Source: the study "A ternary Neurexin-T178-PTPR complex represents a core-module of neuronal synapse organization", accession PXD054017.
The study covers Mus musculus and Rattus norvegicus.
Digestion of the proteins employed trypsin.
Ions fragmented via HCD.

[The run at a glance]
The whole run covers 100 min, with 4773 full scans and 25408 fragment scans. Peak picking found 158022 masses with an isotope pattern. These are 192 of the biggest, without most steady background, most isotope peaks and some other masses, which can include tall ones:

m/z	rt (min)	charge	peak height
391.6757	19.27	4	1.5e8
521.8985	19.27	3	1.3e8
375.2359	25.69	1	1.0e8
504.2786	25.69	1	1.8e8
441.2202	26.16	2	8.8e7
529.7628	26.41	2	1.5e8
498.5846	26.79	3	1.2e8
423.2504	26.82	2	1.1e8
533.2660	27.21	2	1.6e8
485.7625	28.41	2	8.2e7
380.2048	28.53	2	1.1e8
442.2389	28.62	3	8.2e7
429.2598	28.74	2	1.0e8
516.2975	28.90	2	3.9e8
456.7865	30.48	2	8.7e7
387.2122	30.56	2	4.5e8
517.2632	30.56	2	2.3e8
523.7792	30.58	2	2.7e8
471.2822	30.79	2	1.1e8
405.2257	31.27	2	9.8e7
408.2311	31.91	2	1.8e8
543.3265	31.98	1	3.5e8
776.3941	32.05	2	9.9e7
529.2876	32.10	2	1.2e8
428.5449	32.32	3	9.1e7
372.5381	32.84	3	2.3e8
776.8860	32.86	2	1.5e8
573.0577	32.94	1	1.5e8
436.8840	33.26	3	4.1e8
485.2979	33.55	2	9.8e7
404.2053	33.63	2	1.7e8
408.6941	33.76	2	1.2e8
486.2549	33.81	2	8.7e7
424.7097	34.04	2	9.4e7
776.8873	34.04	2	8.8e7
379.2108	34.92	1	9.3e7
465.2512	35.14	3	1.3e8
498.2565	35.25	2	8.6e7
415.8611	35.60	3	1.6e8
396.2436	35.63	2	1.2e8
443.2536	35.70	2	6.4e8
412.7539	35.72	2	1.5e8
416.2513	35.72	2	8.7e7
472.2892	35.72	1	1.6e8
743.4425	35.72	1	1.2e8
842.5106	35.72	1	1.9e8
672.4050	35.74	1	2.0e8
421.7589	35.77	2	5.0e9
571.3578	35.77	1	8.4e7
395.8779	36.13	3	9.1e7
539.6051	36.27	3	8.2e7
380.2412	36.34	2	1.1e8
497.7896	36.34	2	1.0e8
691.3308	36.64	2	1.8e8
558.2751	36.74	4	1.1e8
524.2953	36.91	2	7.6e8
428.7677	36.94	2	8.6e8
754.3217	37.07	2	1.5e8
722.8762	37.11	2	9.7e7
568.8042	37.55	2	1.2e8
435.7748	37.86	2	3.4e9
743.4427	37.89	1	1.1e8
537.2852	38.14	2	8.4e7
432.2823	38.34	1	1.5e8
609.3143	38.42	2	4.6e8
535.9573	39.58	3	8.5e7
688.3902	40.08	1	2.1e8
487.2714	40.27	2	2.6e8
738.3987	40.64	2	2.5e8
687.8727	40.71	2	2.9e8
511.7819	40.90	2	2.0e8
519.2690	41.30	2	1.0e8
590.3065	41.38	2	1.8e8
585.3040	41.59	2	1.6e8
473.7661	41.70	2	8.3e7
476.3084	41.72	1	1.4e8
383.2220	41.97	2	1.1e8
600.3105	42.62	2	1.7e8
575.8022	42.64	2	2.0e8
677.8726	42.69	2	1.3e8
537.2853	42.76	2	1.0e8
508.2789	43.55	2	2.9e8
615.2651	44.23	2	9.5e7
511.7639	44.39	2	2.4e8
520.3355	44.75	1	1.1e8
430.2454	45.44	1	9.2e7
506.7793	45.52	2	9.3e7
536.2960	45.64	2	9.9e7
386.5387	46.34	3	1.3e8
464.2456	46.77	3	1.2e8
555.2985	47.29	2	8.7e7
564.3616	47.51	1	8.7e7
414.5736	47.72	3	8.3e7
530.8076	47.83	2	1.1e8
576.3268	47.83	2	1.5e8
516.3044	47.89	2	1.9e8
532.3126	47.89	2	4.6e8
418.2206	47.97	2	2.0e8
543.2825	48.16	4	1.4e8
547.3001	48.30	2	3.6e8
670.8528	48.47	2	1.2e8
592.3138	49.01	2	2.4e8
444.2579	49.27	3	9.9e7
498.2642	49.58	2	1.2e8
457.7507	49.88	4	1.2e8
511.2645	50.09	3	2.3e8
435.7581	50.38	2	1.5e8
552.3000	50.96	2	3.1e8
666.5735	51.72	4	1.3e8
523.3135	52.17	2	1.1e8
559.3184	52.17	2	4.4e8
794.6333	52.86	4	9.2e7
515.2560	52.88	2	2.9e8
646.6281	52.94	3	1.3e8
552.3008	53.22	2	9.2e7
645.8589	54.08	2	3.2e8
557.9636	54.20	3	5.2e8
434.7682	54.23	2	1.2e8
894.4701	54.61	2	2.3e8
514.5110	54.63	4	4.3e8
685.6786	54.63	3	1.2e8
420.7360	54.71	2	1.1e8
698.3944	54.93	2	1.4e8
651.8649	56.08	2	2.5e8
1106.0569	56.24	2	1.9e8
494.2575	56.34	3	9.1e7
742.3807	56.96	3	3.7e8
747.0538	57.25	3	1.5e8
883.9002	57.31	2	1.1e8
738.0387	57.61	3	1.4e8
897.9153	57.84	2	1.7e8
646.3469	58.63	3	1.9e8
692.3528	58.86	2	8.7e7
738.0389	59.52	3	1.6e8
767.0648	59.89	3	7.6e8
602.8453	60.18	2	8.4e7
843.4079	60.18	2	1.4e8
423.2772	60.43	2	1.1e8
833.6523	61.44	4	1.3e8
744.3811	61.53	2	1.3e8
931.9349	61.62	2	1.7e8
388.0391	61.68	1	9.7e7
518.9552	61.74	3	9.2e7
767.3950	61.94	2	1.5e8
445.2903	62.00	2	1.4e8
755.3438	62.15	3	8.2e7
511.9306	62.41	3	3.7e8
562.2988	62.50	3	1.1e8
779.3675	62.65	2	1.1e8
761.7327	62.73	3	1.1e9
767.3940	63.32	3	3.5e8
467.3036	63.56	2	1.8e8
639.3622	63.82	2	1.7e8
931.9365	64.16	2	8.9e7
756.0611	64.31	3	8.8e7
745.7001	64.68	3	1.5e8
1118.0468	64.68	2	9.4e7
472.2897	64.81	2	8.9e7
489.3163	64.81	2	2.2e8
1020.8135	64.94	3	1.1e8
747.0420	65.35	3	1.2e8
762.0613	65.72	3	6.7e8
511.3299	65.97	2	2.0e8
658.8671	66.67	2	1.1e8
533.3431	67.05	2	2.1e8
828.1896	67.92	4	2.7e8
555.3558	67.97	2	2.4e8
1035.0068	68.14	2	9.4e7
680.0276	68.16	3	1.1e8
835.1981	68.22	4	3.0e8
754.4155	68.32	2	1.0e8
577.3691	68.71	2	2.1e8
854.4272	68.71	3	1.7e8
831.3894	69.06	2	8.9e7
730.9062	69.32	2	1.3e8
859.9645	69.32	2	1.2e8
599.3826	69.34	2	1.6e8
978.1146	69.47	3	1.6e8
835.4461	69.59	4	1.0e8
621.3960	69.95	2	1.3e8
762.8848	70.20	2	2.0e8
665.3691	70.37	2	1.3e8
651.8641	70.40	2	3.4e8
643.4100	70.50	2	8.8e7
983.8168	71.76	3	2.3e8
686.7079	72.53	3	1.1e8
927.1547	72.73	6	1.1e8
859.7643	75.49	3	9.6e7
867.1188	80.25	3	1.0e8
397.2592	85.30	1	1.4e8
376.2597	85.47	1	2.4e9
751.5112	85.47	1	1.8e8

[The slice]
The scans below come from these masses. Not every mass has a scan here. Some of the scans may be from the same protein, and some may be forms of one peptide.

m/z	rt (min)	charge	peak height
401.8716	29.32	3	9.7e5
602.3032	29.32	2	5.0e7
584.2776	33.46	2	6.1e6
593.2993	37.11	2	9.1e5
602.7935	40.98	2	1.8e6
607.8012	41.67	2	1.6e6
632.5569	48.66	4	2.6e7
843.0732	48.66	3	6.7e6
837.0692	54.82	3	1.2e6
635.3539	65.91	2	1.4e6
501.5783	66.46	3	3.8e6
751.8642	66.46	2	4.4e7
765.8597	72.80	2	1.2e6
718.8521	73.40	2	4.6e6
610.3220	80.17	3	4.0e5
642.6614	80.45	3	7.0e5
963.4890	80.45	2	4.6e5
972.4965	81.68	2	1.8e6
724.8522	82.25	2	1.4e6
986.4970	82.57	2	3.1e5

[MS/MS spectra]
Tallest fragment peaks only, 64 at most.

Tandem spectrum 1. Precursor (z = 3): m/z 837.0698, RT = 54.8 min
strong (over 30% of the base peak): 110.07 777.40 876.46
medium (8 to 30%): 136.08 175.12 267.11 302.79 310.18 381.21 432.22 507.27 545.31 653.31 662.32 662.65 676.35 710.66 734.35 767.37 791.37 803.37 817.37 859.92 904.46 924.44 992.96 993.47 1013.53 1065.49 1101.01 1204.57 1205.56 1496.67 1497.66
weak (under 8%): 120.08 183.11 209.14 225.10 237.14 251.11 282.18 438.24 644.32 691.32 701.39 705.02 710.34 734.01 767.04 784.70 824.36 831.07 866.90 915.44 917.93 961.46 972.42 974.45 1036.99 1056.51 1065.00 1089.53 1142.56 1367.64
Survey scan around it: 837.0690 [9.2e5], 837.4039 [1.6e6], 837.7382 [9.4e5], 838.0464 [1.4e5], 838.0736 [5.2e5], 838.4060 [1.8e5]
Explained peaks: y1 = 175.12, y3 = 432.22, y4 = 545.31, y5 = 676.35, y6 = 777.40, y7 = 876.46, y8 = 1013.53, y8^2+ = 507.27, y9 = 1142.56, y10^2+ = 653.31, y13^2+ = 803.37, y14^2+ = 859.92, y15^2+ = 924.44, y16^2+ = 992.96, y18^2+ = 1065.00, y19^3+ = 734.01, y20^3+ = 767.04, b3 = 310.18, b4 = 381.21, b5 = 438.24, b7 = 662.32, b8 = 791.37, b9 = 904.46, b10 = 961.46, b11 = 1089.53, b12 = 1204.57, b13 = 1367.64, b14 = 1496.67, b15^2+ = 817.37, b16^2+ = 866.90, y15-H2O^2+ = 915.44, b7-H2O = 644.32, b18-NH3^2+ = 974.45, a2 = 183.11, a3 = 282.18, precursor-H2O^3+ = 831.07, int. HV-CO = 209.14, int. SH = 225.10, int. HV = 237.14, int. HE = 267.11, imm H = 110.07, imm Y = 136.08, y19^3+ 13C = 734.35, y20^3+ 13C = 767.37, y16^2+ 13C = 993.47, y18^2+ 13C = 1065.49
Possible sequences:
1. [-18.0106]-EVVAGSHELGQDYEHVTMLQER - 75%
Source protein: Spectrin beta chain, non-erythrocytic 1 (Sptbn1, Q62261, Mus musculus), if the peptide is right

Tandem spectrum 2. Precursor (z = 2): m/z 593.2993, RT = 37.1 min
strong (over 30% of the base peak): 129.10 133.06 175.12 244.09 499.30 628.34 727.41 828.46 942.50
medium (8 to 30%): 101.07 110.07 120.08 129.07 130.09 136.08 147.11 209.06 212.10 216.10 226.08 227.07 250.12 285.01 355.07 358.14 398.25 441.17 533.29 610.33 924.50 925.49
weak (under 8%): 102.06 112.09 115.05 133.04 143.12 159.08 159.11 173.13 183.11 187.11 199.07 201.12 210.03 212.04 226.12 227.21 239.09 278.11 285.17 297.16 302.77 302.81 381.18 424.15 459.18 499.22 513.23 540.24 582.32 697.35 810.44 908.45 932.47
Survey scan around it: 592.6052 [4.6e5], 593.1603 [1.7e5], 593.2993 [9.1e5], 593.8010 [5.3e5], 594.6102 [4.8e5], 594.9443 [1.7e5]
Explained peaks: no ion series assigned
Possible sequences: no peptide assigned

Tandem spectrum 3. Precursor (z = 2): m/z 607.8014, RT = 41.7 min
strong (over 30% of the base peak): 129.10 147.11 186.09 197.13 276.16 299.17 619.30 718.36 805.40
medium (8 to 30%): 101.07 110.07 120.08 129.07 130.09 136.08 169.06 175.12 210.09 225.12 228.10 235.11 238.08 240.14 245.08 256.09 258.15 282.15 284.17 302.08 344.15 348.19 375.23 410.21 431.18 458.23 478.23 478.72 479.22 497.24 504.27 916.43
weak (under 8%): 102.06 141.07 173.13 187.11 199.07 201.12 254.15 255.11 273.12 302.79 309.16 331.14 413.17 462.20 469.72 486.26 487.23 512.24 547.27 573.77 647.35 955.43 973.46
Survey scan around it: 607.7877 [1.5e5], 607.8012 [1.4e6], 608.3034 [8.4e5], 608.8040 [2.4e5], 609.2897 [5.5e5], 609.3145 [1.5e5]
Explained peaks: y1 = 147.11, y2 = 276.16, y3 = 375.23, y4 = 504.27, y5 = 619.30, y6 = 718.36, y7 = 805.40, b2 = 225.12, b3 = 282.15, b4 = 410.21, b5 = 497.24, y1-H2O = 129.10, y1-NH3 = 130.09, y2-H2O = 258.15, y4-H2O = 486.26, y8-NH3 = 916.43, y8-H2O^2+ = 458.23, y9-NH3 = 973.46, b5-H2O = 479.22, a2 = 197.13, a3 = 254.15, int. GQ = 186.09, int. SV = 187.11, int. DE = 245.08, int. GQS-H2O = 255.11, int. GQS = 273.12, int. IGQ = 299.17, int. VDE = 344.15, int. SVDE = 431.18, imm Q = 101.07, imm E = 102.06
Possible sequences:
1. [-18.0106]-EIGQSVDEVEK - 75%
Source protein: Spectrin beta chain, non-erythrocytic 1 (Sptbn1, Q62261, Mus musculus), if the peptide is right

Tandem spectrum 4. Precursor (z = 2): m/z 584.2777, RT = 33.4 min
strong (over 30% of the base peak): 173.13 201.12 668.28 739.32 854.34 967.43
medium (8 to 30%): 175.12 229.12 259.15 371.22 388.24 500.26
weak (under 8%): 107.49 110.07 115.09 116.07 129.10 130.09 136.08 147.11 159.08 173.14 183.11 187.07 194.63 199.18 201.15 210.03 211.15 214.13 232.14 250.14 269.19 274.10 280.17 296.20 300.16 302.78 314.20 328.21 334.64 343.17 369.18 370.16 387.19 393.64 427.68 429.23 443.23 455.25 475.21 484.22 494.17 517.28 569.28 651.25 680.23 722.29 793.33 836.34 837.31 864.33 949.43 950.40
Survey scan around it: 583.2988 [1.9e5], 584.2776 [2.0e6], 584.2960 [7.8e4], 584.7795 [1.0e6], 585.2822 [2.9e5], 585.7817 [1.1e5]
Explained peaks: y1 = 175.12, y3 = 388.24, y4 = 517.28, y5 = 668.28, y5^2+ = 334.64, y6 = 739.32, y6^2+ = 370.16, y7 = 854.34, y7^2+ = 427.68, y8 = 967.43, y8^2+ = 484.22, b2 = 201.12, b3 = 314.20, b4 = 429.23, y3-NH3 = 371.22, y6-NH3 = 722.29, y7-H2O = 836.34, y8-H2O = 949.43, y8-NH3 = 950.40, y8-H2O^2+ = 475.21, b2-H2O = 183.11, b3-H2O = 296.20, a2 = 173.13, int. DA-CO = 159.08, int. DA = 187.07, int. GR = 214.13, int. LD = 229.12, int. LDA = 300.16, int. C[+47.9847]EGR = 494.17
Possible sequences:
1. SLLDAC[+47.9847]EGRR - 90%
Source protein: Spectrin beta chain, non-erythrocytic 1 (Sptbn1, Q62261, Mus musculus)

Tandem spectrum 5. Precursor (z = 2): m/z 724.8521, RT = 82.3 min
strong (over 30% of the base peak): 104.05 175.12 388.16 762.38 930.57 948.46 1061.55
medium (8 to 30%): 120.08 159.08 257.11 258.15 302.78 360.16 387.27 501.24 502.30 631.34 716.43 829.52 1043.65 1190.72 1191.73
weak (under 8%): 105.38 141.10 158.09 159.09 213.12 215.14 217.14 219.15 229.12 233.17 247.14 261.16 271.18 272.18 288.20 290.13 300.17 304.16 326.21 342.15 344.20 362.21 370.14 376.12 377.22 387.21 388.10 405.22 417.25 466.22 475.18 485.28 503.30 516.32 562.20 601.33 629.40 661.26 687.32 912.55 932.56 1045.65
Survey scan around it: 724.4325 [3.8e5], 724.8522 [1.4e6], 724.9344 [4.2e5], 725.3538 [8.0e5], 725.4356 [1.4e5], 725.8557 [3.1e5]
Explained peaks: y1 = 175.12, y2 = 288.20, y3 = 387.27, y4 = 502.30, y5 = 631.34, y6 = 762.38, y7 = 948.46, y8 = 1061.55, b2 = 257.11, b3 = 388.16, b4 = 501.24, b5 = 687.32, y1-NH3 = 158.09, y2-NH3 = 271.18, y4-NH3 = 485.28, y7-NH3^2+ = 466.22, b3-H2O = 370.14, a2 = 229.12, a3 = 360.16, int. LW-CO = 272.18, int. LW = 300.17, int. MED = 376.12, int. WMED = 562.20, imm M = 104.05, imm W = 159.09
Possible sequences:
1. [+27.9949]-DLMLWMEDVIR - 85%
Source protein: Spectrin beta chain, non-erythrocytic 1 (Sptbn1, Q62261, Mus musculus)

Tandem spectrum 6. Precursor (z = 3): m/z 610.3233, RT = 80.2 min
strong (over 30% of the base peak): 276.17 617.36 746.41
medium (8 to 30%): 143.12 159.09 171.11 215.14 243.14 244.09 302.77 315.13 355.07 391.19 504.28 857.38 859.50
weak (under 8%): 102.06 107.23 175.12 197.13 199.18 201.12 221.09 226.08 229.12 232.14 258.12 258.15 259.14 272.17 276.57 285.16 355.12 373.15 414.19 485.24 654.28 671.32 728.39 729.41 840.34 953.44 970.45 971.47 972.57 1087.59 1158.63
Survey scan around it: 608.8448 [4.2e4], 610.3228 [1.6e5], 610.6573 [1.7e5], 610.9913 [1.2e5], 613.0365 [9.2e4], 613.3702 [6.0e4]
Explained peaks: y1 = 175.12, y2 = 276.17, y3 = 391.19, y4 = 504.28, y5 = 617.36, y6 = 746.41, y7 = 859.50, y8 = 972.57, y9 = 1087.59, y10 = 1158.63, b2 = 171.11, b3 = 285.16, b4 = 414.19, b5 = 485.24, b6 = 671.32, b8 = 857.38, y2-H2O = 258.15, y2-NH3 = 259.14, y6-H2O = 728.39, b6-NH3 = 654.28, b9-NH3 = 953.44, a2 = 143.12, int. DL-CO = 201.12, int. LE-CO = 215.14, int. NE-H2O = 226.08, int. DL = 229.12, int. LE = 243.14, int. NE = 244.09, int. AW = 258.12, int. NEA = 315.13, int. WAD = 373.15, imm E = 102.06, imm W = 159.09
Possible sequences:
1. GLNEAWADLLELIDTR - 99%
Source protein: Spectrin beta chain, non-erythrocytic 1 (Sptbn1, Q62261, Mus musculus)

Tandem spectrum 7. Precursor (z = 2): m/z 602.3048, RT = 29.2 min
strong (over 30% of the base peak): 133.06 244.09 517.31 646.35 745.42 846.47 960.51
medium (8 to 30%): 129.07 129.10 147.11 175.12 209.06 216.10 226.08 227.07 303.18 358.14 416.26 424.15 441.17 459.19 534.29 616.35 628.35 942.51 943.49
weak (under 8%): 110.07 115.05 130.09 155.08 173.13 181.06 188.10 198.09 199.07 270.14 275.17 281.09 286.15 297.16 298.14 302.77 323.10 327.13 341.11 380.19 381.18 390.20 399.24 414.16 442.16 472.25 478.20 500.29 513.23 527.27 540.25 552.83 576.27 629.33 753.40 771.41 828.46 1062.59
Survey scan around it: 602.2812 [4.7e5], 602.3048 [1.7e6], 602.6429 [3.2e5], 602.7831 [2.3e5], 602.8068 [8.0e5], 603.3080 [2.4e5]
Explained peaks: y1 = 175.12, y2 = 303.18, y3 = 416.26, y4 = 517.31, y5 = 646.35, y6 = 745.42, y7 = 846.47, y8 = 960.51, b2 = 244.09, b3 = 358.14, b4 = 459.19, y2-NH3 = 286.15, y3-NH3 = 399.24, y4-NH3 = 500.29, y5-H2O = 628.35, y7-H2O = 828.46, y8-H2O = 942.51, y8-NH3 = 943.49, y8-NH3^2+ = 472.25, b2-H2O = 226.08, b2-NH3 = 227.07, b3-NH3 = 341.11, b4-H2O = 441.17, b4-NH3 = 442.16, b5-H2O = 540.25, a2 = 216.10
Possible sequences:
1. DQNTVETLQR - 99%
Source protein: Spectrin beta chain, non-erythrocytic 1 (Sptbn1, Q62261, Mus musculus)

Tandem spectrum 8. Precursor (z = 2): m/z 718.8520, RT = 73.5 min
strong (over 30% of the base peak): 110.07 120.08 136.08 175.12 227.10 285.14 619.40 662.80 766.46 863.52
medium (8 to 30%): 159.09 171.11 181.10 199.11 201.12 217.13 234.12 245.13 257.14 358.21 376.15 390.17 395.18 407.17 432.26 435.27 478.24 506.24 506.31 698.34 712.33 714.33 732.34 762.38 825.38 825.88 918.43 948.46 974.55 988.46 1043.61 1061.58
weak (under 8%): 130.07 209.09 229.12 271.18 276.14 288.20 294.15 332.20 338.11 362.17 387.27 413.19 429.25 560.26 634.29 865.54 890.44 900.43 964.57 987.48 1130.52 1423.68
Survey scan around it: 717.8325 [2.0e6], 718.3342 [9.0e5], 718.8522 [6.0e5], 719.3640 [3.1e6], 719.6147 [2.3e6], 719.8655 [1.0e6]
Against scan 5, this peptide measures about 12.00 Da lighter. Recurring here: scan 5's y1, y2, y3, y6 and y7. Moved by the same mass: that scan's b3 to 376.15.
Explained peaks: y1 = 175.12, y2 = 288.20, y3 = 387.27, y6 = 762.38, y7 = 948.46, b2 = 229.12, b3 = 376.15, y2-NH3 = 271.18, a2 = 201.12, imm W = 159.09
Possible sequences:
1. DLM[+15.9949]LWMEDVIR - 90%
Source protein: Spectrin beta chain, non-erythrocytic 1 (Sptbn1, Q62261, Mus musculus)
Looks chimeric with: HFQFTAWPDHGVPEYPTPFLAFLR (4+, m/z 719.11): b2 = 285.14, b3 = 413.19, y3 = 435.27, y4 = 506.31, b4 = 560.26, y5 = 619.40, y6 = 766.46, y7 = 863.52, b7 = 918.43, y8 = 964.57

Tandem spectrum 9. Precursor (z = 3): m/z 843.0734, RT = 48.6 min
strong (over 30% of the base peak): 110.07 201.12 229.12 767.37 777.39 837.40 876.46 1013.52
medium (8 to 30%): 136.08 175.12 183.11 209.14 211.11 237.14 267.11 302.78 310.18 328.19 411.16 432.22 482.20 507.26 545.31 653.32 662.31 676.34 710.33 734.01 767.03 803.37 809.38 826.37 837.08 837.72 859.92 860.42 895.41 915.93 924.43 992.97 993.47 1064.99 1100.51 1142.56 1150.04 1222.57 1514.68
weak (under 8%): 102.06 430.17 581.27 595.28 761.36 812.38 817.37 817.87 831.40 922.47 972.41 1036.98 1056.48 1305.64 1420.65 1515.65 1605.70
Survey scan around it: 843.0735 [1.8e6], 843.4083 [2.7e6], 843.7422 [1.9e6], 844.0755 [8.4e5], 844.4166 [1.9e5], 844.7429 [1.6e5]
Explained peaks: y1 = 175.12, y3 = 432.22, y4 = 545.31, y5 = 676.34, y6 = 777.39, y7 = 876.46, y8 = 1013.52, y8^2+ = 507.26, y9 = 1142.56, y10 = 1305.64, y10^2+ = 653.32, y11 = 1420.65, y13^2+ = 803.37, y14^2+ = 859.92, y15^2+ = 924.43, y16^2+ = 992.97, y18^2+ = 1064.99, y19^2+ = 1100.51, y19^3+ = 734.01, y20^2+ = 1150.04, y20^3+ = 767.03, b2 = 229.12, b3 = 328.19, b8 = 809.38, b9 = 922.47, b12 = 1222.57, b14 = 1514.68, b15^2+ = 826.37, y18-NH3^2+ = 1056.48, b2-H2O = 211.11, b3-H2O = 310.18, b15-H2O^2+ = 817.37, b15-NH3^2+ = 817.87, a1 = 102.06, a2 = 201.12, precursor-H2O^3+ = 837.08, precursor-NH3^3+ = 837.40, int. HV-CO = 209.14, int. HV = 237.14, int. HE = 267.11, int. GSHE = 411.16, int. YEH = 430.17, imm H = 110.07, imm Y = 136.08, y20^3+ 13C = 767.37, y14^2+ 13C = 860.42, y16^2+ 13C = 993.47
Possible sequences:
1. EVVAGSHELGQDYEHVTMLQER - 99%
Source protein: Spectrin beta chain, non-erythrocytic 1 (Sptbn1, Q62261, Mus musculus)

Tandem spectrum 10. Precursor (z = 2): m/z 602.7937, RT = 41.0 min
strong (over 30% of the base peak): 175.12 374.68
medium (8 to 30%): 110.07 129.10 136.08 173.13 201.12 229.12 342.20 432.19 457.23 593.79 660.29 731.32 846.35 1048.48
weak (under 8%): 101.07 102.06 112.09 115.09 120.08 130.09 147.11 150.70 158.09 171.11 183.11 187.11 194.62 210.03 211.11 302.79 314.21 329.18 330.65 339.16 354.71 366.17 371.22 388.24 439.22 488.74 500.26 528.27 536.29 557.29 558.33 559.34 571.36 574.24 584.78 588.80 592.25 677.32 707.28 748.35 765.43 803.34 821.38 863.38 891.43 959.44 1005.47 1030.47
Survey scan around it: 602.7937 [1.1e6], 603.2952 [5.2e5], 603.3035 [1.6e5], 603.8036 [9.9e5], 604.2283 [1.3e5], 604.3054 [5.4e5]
Explained peaks: y1 = 175.12, y3 = 388.24, y5 = 677.32, y5^2+ = 339.16, y6 = 748.35, y6^2+ = 374.68, y7 = 863.38, y7^2+ = 432.19, y8^2+ = 488.74, b2 = 229.12, b3 = 342.20, b4 = 457.23, b5 = 528.27, b9 = 1030.47, y1-NH3 = 158.09, y3-NH3 = 371.22, y4-NH3 = 500.26, y5-NH3 = 660.29, y5-NH3^2+ = 330.65, y6-NH3^2+ = 366.17, y7-NH3 = 846.35, y8-NH3 = 959.44, b2-H2O = 211.11, b4-H2O = 439.22, a2 = 201.12, a3 = 314.21, precursor-H2O^2+ = 593.79, imm E = 102.06, imm R-NH3 = 112.09
Possible sequences:
1. [+27.9949]-SLLDAC[+57.0215]EGRR - 85%
Source protein: Spectrin beta chain, non-erythrocytic 1 (Sptbn1, Q62261, Mus musculus)

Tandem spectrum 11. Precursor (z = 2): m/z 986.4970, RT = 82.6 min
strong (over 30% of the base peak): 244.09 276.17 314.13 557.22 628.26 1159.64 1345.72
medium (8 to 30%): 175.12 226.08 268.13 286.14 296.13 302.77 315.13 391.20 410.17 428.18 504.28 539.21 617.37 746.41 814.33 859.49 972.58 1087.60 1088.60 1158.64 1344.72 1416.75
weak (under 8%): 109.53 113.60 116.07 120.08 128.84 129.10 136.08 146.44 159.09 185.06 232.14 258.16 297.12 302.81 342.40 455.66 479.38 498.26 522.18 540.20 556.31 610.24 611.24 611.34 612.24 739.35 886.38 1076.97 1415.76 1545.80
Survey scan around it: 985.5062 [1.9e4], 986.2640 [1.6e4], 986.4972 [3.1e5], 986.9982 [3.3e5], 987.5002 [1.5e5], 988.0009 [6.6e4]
Compared with scan 6, the neutral mass is about 143.03 Da heavier. Shared peaks include that scan's y3, y4, y5, y6, y7, y8, y9 and y10. Shifted by that mass: that scan's b3 to 428.18 (b4 here), b4 to 557.22 (b5 here), b5 to 628.26 (b6 here), b6 to 814.33 (b7 here).
Explained peaks: y1 = 175.12, y2 = 276.17, y3 = 391.20, y4 = 504.28, y5 = 617.37, y6 = 746.41, y7 = 859.49, y8 = 972.58, y9 = 1087.60, y10 = 1158.64, y11 = 1344.72, y12 = 1415.76, b3 = 314.13, b4 = 428.18, b5 = 557.22, b6 = 628.26, b7 = 814.33, y2-H2O = 258.16, b3-H2O = 296.13, b4-H2O = 410.17, b5-H2O = 539.21, b5-NH3 = 540.20, b6-H2O = 610.24, a3 = 286.14, int. NE-H2O = 226.08, int. NE = 244.09, int. NEA-H2O = 297.12, int. NEA = 315.13, imm W = 159.09, y9 13C = 1088.60, y11 13C = 1345.72
Possible sequences:
1. [+27.9949]-DGLNEAWADLLELIDTR - 70%
Source protein: Spectrin beta chain, non-erythrocytic 1 (Sptbn1, Q62261, Mus musculus), if the peptide is right

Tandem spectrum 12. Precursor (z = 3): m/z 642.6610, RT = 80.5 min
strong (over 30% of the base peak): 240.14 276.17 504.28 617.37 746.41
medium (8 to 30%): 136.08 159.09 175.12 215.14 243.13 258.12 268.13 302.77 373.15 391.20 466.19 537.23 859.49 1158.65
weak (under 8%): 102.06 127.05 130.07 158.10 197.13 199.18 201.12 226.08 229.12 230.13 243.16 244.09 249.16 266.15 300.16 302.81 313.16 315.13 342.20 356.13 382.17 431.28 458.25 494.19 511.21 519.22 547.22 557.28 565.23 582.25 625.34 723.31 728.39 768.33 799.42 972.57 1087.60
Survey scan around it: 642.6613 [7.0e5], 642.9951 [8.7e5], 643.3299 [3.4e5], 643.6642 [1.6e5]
Compared with scan 6, the neutral mass is about 97.01 Da heavier. The peaks in common include that scan's y3, y4, y5, y6, y7, y8, y9 and y10. Moved by the same mass: that scan's b2 to 268.13 (b3 here), b3 to 382.17 (b4 here), b4 to 511.21 (b5 here), b5 to 582.25 (b6 here), b6 to 768.33 (b7 here).
Explained peaks: y1 = 175.12, y2 = 276.17, y3 = 391.20, y4 = 504.28, y5 = 617.37, y6 = 746.41, y7 = 859.49, y8 = 972.57, y9 = 1087.60, y10 = 1158.65, b3 = 268.13, b4 = 382.17, b5 = 511.21, b6 = 582.25, b7 = 768.33, y1-NH3 = 158.10, y6-H2O = 728.39, b5-NH3 = 494.19, b6-NH3 = 565.23, a2 = 127.05, a3 = 240.14, int. DL-CO = 201.12, int. LE-CO = 215.14, int. NE-H2O = 226.08, int. DL = 229.12, int. AW-CO = 230.13, int. LE = 243.13, int. NE = 244.09, int. AW = 258.12, int. ADL = 300.16, int. NEA = 315.13, int. DLL = 342.20, int. WAD = 373.15, imm E = 102.06, imm W = 159.09
Possible sequences:
1. D[-18.0106]GLNEAWADLLELIDTR - 85%
Source protein: Spectrin beta chain, non-erythrocytic 1 (Sptbn1, Q62261, Mus musculus)

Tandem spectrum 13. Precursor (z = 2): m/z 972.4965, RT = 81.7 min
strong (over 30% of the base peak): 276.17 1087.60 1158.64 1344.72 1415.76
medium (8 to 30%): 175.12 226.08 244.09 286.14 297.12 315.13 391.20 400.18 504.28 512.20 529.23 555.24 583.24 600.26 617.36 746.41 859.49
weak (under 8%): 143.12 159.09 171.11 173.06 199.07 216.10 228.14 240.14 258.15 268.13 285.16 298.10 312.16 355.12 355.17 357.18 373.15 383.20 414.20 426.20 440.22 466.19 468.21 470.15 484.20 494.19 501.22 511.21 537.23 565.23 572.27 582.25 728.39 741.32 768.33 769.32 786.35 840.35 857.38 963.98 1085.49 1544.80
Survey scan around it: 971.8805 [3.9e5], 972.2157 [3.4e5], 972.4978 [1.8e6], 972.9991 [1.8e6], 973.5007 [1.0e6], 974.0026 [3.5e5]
Compared with scan 12, this peptide measures about 18.02 Da heavier. The peaks in common include scan 12's y2, y3, y4, y5, y6, y7, y9 and y10. Moved by the same mass: scan 12's b3 to 286.14, b4 to 400.18, b5 to 529.23, b6 to 600.26, b7 to 786.35.
Explained peaks: y1 = 175.12, y2 = 276.17, y3 = 391.20, y4 = 504.28, y5 = 617.36, y6 = 746.41, y7 = 859.49, y9 = 1087.60, y10 = 1158.64, y11 = 1344.72, y12 = 1415.76, y13 = 1544.80, b2 = 173.06, b3 = 286.14, b4 = 400.18, b5 = 529.23, b6 = 600.26, b7 = 786.35, b8 = 857.38, b10 = 1085.49, y6-H2O = 728.39, b3-H2O = 268.13, b5-H2O = 511.21, b5-NH3 = 512.20, b6-H2O = 582.25, b6-NH3 = 583.24, b7-H2O = 768.33, b7-NH3 = 769.32, b8-NH3 = 840.35, a3 = 258.15, a6 = 572.27, precursor-NH3^2+ = 963.98, int. GL-CO = 143.12, int. GL = 171.11, int. NE-CO = 216.10, int. NE-H2O = 226.08, int. LN = 228.14, int. NE = 244.09, int. GLN = 285.16, int. NEA-H2O = 297.12, int. NEA = 315.13, int. LNE = 357.18, int. GLNE = 414.20, imm W = 159.09
Possible sequences:
1. DGLNEAWADLLELIDTR - 99%
Source protein: Spectrin beta chain, non-erythrocytic 1 (Sptbn1, Q62261, Mus musculus)

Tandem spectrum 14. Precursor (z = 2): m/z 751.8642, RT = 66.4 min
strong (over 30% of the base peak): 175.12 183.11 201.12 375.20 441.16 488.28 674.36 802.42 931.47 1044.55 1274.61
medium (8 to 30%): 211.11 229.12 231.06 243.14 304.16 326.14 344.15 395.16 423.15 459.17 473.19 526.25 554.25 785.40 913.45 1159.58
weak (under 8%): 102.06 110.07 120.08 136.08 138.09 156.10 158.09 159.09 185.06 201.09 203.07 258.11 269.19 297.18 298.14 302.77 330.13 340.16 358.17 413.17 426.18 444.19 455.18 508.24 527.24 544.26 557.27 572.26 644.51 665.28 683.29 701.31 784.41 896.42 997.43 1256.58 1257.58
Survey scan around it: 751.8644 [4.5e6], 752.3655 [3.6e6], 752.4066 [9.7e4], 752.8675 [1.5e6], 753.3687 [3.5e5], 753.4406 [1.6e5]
Explained peaks: y1 = 175.12, y2 = 304.16, y3 = 375.20, y4 = 488.28, y5 = 674.36, y6 = 802.42, y7 = 931.47, y8 = 1044.55, y9 = 1159.58, y10 = 1274.61, b2 = 229.12, b3 = 344.15, b4 = 459.17, b5 = 572.26, b6 = 701.31, y1-NH3 = 158.09, y3-NH3 = 358.17, y6-H2O = 784.41, y6-NH3 = 785.40, y7-H2O = 913.45, y10-H2O = 1256.58, y10-NH3 = 1257.58, b2-H2O = 211.11, b3-H2O = 326.14, b4-H2O = 441.16, b5-H2O = 554.25, b6-H2O = 683.29, b8-H2O = 997.43, a1 = 102.06, a2 = 201.12, a5 = 544.26, int. AE = 201.09, int. DD-CO = 203.07, int. DD = 231.06, int. LE = 243.14, int. EQ = 258.11, int. VDD = 330.13, int. EQW-H2O = 426.18, int. EQW = 444.19, int. DDLE = 473.19, int. LEQW = 557.27, imm W = 159.09
Possible sequences:
1. EVDDLEQWIAER - 99%
Source protein: Spectrin beta chain, non-erythrocytic 1 (Sptbn1, Q62261, Mus musculus)

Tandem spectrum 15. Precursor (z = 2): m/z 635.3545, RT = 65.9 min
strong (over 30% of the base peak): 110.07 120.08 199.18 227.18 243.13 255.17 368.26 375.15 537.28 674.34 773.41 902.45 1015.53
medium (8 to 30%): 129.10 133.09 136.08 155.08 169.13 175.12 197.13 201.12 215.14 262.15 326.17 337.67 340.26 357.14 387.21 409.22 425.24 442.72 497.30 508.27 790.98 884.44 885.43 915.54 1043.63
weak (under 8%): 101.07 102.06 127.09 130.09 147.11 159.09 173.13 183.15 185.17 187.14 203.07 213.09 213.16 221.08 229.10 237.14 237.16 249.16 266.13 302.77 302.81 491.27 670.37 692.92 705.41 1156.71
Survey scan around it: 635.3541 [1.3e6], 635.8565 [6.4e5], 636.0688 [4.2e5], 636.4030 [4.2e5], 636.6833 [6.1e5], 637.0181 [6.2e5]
Explained peaks: y1 = 175.12, y2 = 262.15, y3 = 409.22, y4 = 537.28, y5 = 674.34, y5^2+ = 337.67, y6 = 773.41, y6^2+ = 387.21, y7 = 902.45, y8 = 1015.53, y8^2+ = 508.27, b2 = 255.17, b3 = 368.26, b4 = 497.30, y7-H2O = 884.44, y7-NH3 = 885.43, y7-H2O^2+ = 442.72, b2-H2O = 237.16, a2 = 227.18, a3 = 340.26, int. LE-CO = 215.14, int. VH = 237.14, int. LE = 243.13, int. HQ = 266.13, imm Q = 101.07, imm E = 102.06, imm H = 110.07, imm F = 120.08
Possible sequences:
1. [+27.9949]-LILEVHQFSR - 90%
Source protein: Spectrin beta chain, non-erythrocytic 1 (Sptbn1, Q62261, Mus musculus)

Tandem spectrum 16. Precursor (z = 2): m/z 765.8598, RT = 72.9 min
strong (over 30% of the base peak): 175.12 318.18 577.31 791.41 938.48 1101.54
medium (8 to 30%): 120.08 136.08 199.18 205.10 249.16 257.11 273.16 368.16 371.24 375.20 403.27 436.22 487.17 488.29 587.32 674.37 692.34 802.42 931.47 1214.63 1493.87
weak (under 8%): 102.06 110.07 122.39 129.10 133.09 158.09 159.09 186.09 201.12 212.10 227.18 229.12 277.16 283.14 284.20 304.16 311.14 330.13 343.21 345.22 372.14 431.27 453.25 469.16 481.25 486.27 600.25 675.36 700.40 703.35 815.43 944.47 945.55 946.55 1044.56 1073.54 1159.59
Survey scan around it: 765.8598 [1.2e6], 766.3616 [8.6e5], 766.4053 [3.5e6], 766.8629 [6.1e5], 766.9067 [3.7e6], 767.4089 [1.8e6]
Compared with scan 14, the neutral mass is about 27.99 Da heavier. Shared peaks include that scan's y2, y3, y4, y5, y6, y7, y8 and y9. Shifted by that mass: that scan's b2 to 257.11, b3 to 372.14, b4 to 487.17, b5 to 600.25.
Explained peaks: y1 = 175.12, y2 = 304.16, y3 = 375.20, y4 = 488.29, y5 = 674.37, y6 = 802.42, y7 = 931.47, y8 = 1044.56, y9 = 1159.59, b2 = 257.11, b3 = 372.14, b4 = 487.17, b5 = 600.25, y1-NH3 = 158.09, b4-H2O = 469.16, a2 = 229.12, int. VDD = 330.13, imm E = 102.06, imm W = 159.09
Possible sequences:
1. [+27.9949]-EVDDLEQWIAER - 90%
Source protein: Spectrin beta chain, non-erythrocytic 1 (Sptbn1, Q62261, Mus musculus)

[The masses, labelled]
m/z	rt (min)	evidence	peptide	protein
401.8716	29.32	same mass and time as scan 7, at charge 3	DQNTVETLQR	Sptbn1
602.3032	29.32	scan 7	DQNTVETLQR	Sptbn1
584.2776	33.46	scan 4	SLLDAC[+47.9847]EGRR	Sptbn1
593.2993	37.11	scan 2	unlabelled	-
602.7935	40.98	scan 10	[+27.9949]-SLLDAC[+57.0215]EGRR	Sptbn1
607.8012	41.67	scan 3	[-18.0106]-EIGQSVDEVEK (uncertain)	Sptbn1, if the peptide is right
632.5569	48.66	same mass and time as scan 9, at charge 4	EVVAGSHELGQDYEHVTMLQER	Sptbn1
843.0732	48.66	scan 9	EVVAGSHELGQDYEHVTMLQER	Sptbn1
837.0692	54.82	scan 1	[-18.0106]-EVVAGSHELGQDYEHVTMLQER (uncertain)	Sptbn1, if the peptide is right
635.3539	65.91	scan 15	[+27.9949]-LILEVHQFSR	Sptbn1
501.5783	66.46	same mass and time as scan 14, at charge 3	EVDDLEQWIAER	Sptbn1
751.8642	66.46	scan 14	EVDDLEQWIAER	Sptbn1
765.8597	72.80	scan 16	[+27.9949]-EVDDLEQWIAER	Sptbn1
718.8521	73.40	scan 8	DLM[+15.9949]LWMEDVIR	Sptbn1
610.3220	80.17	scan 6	GLNEAWADLLELIDTR	Sptbn1
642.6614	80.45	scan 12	D[-18.0106]GLNEAWADLLELIDTR	Sptbn1
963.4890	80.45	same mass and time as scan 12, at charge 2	D[-18.0106]GLNEAWADLLELIDTR	Sptbn1
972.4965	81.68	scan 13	DGLNEAWADLLELIDTR	Sptbn1
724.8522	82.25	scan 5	[+27.9949]-DLMLWMEDVIR	Sptbn1
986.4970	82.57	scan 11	[+27.9949]-DGLNEAWADLLELIDTR (uncertain)	Sptbn1, if the peptide is right

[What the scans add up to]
- Scans 4, 5, 6, 7, 8, 9, 10, 12, 13, 14, 15 and 16: 8 peptides of Spectrin beta chain, non-erythrocytic 1 (Sptbn1, Q62261, Mus musculus). These scans cover residues 1706-1739, 1781-1797, 1835-1844, 1895-1904, 1922-1932 and 2015-2024 of its 2363 residues. Scans 1, 3 and 11 may belong here too.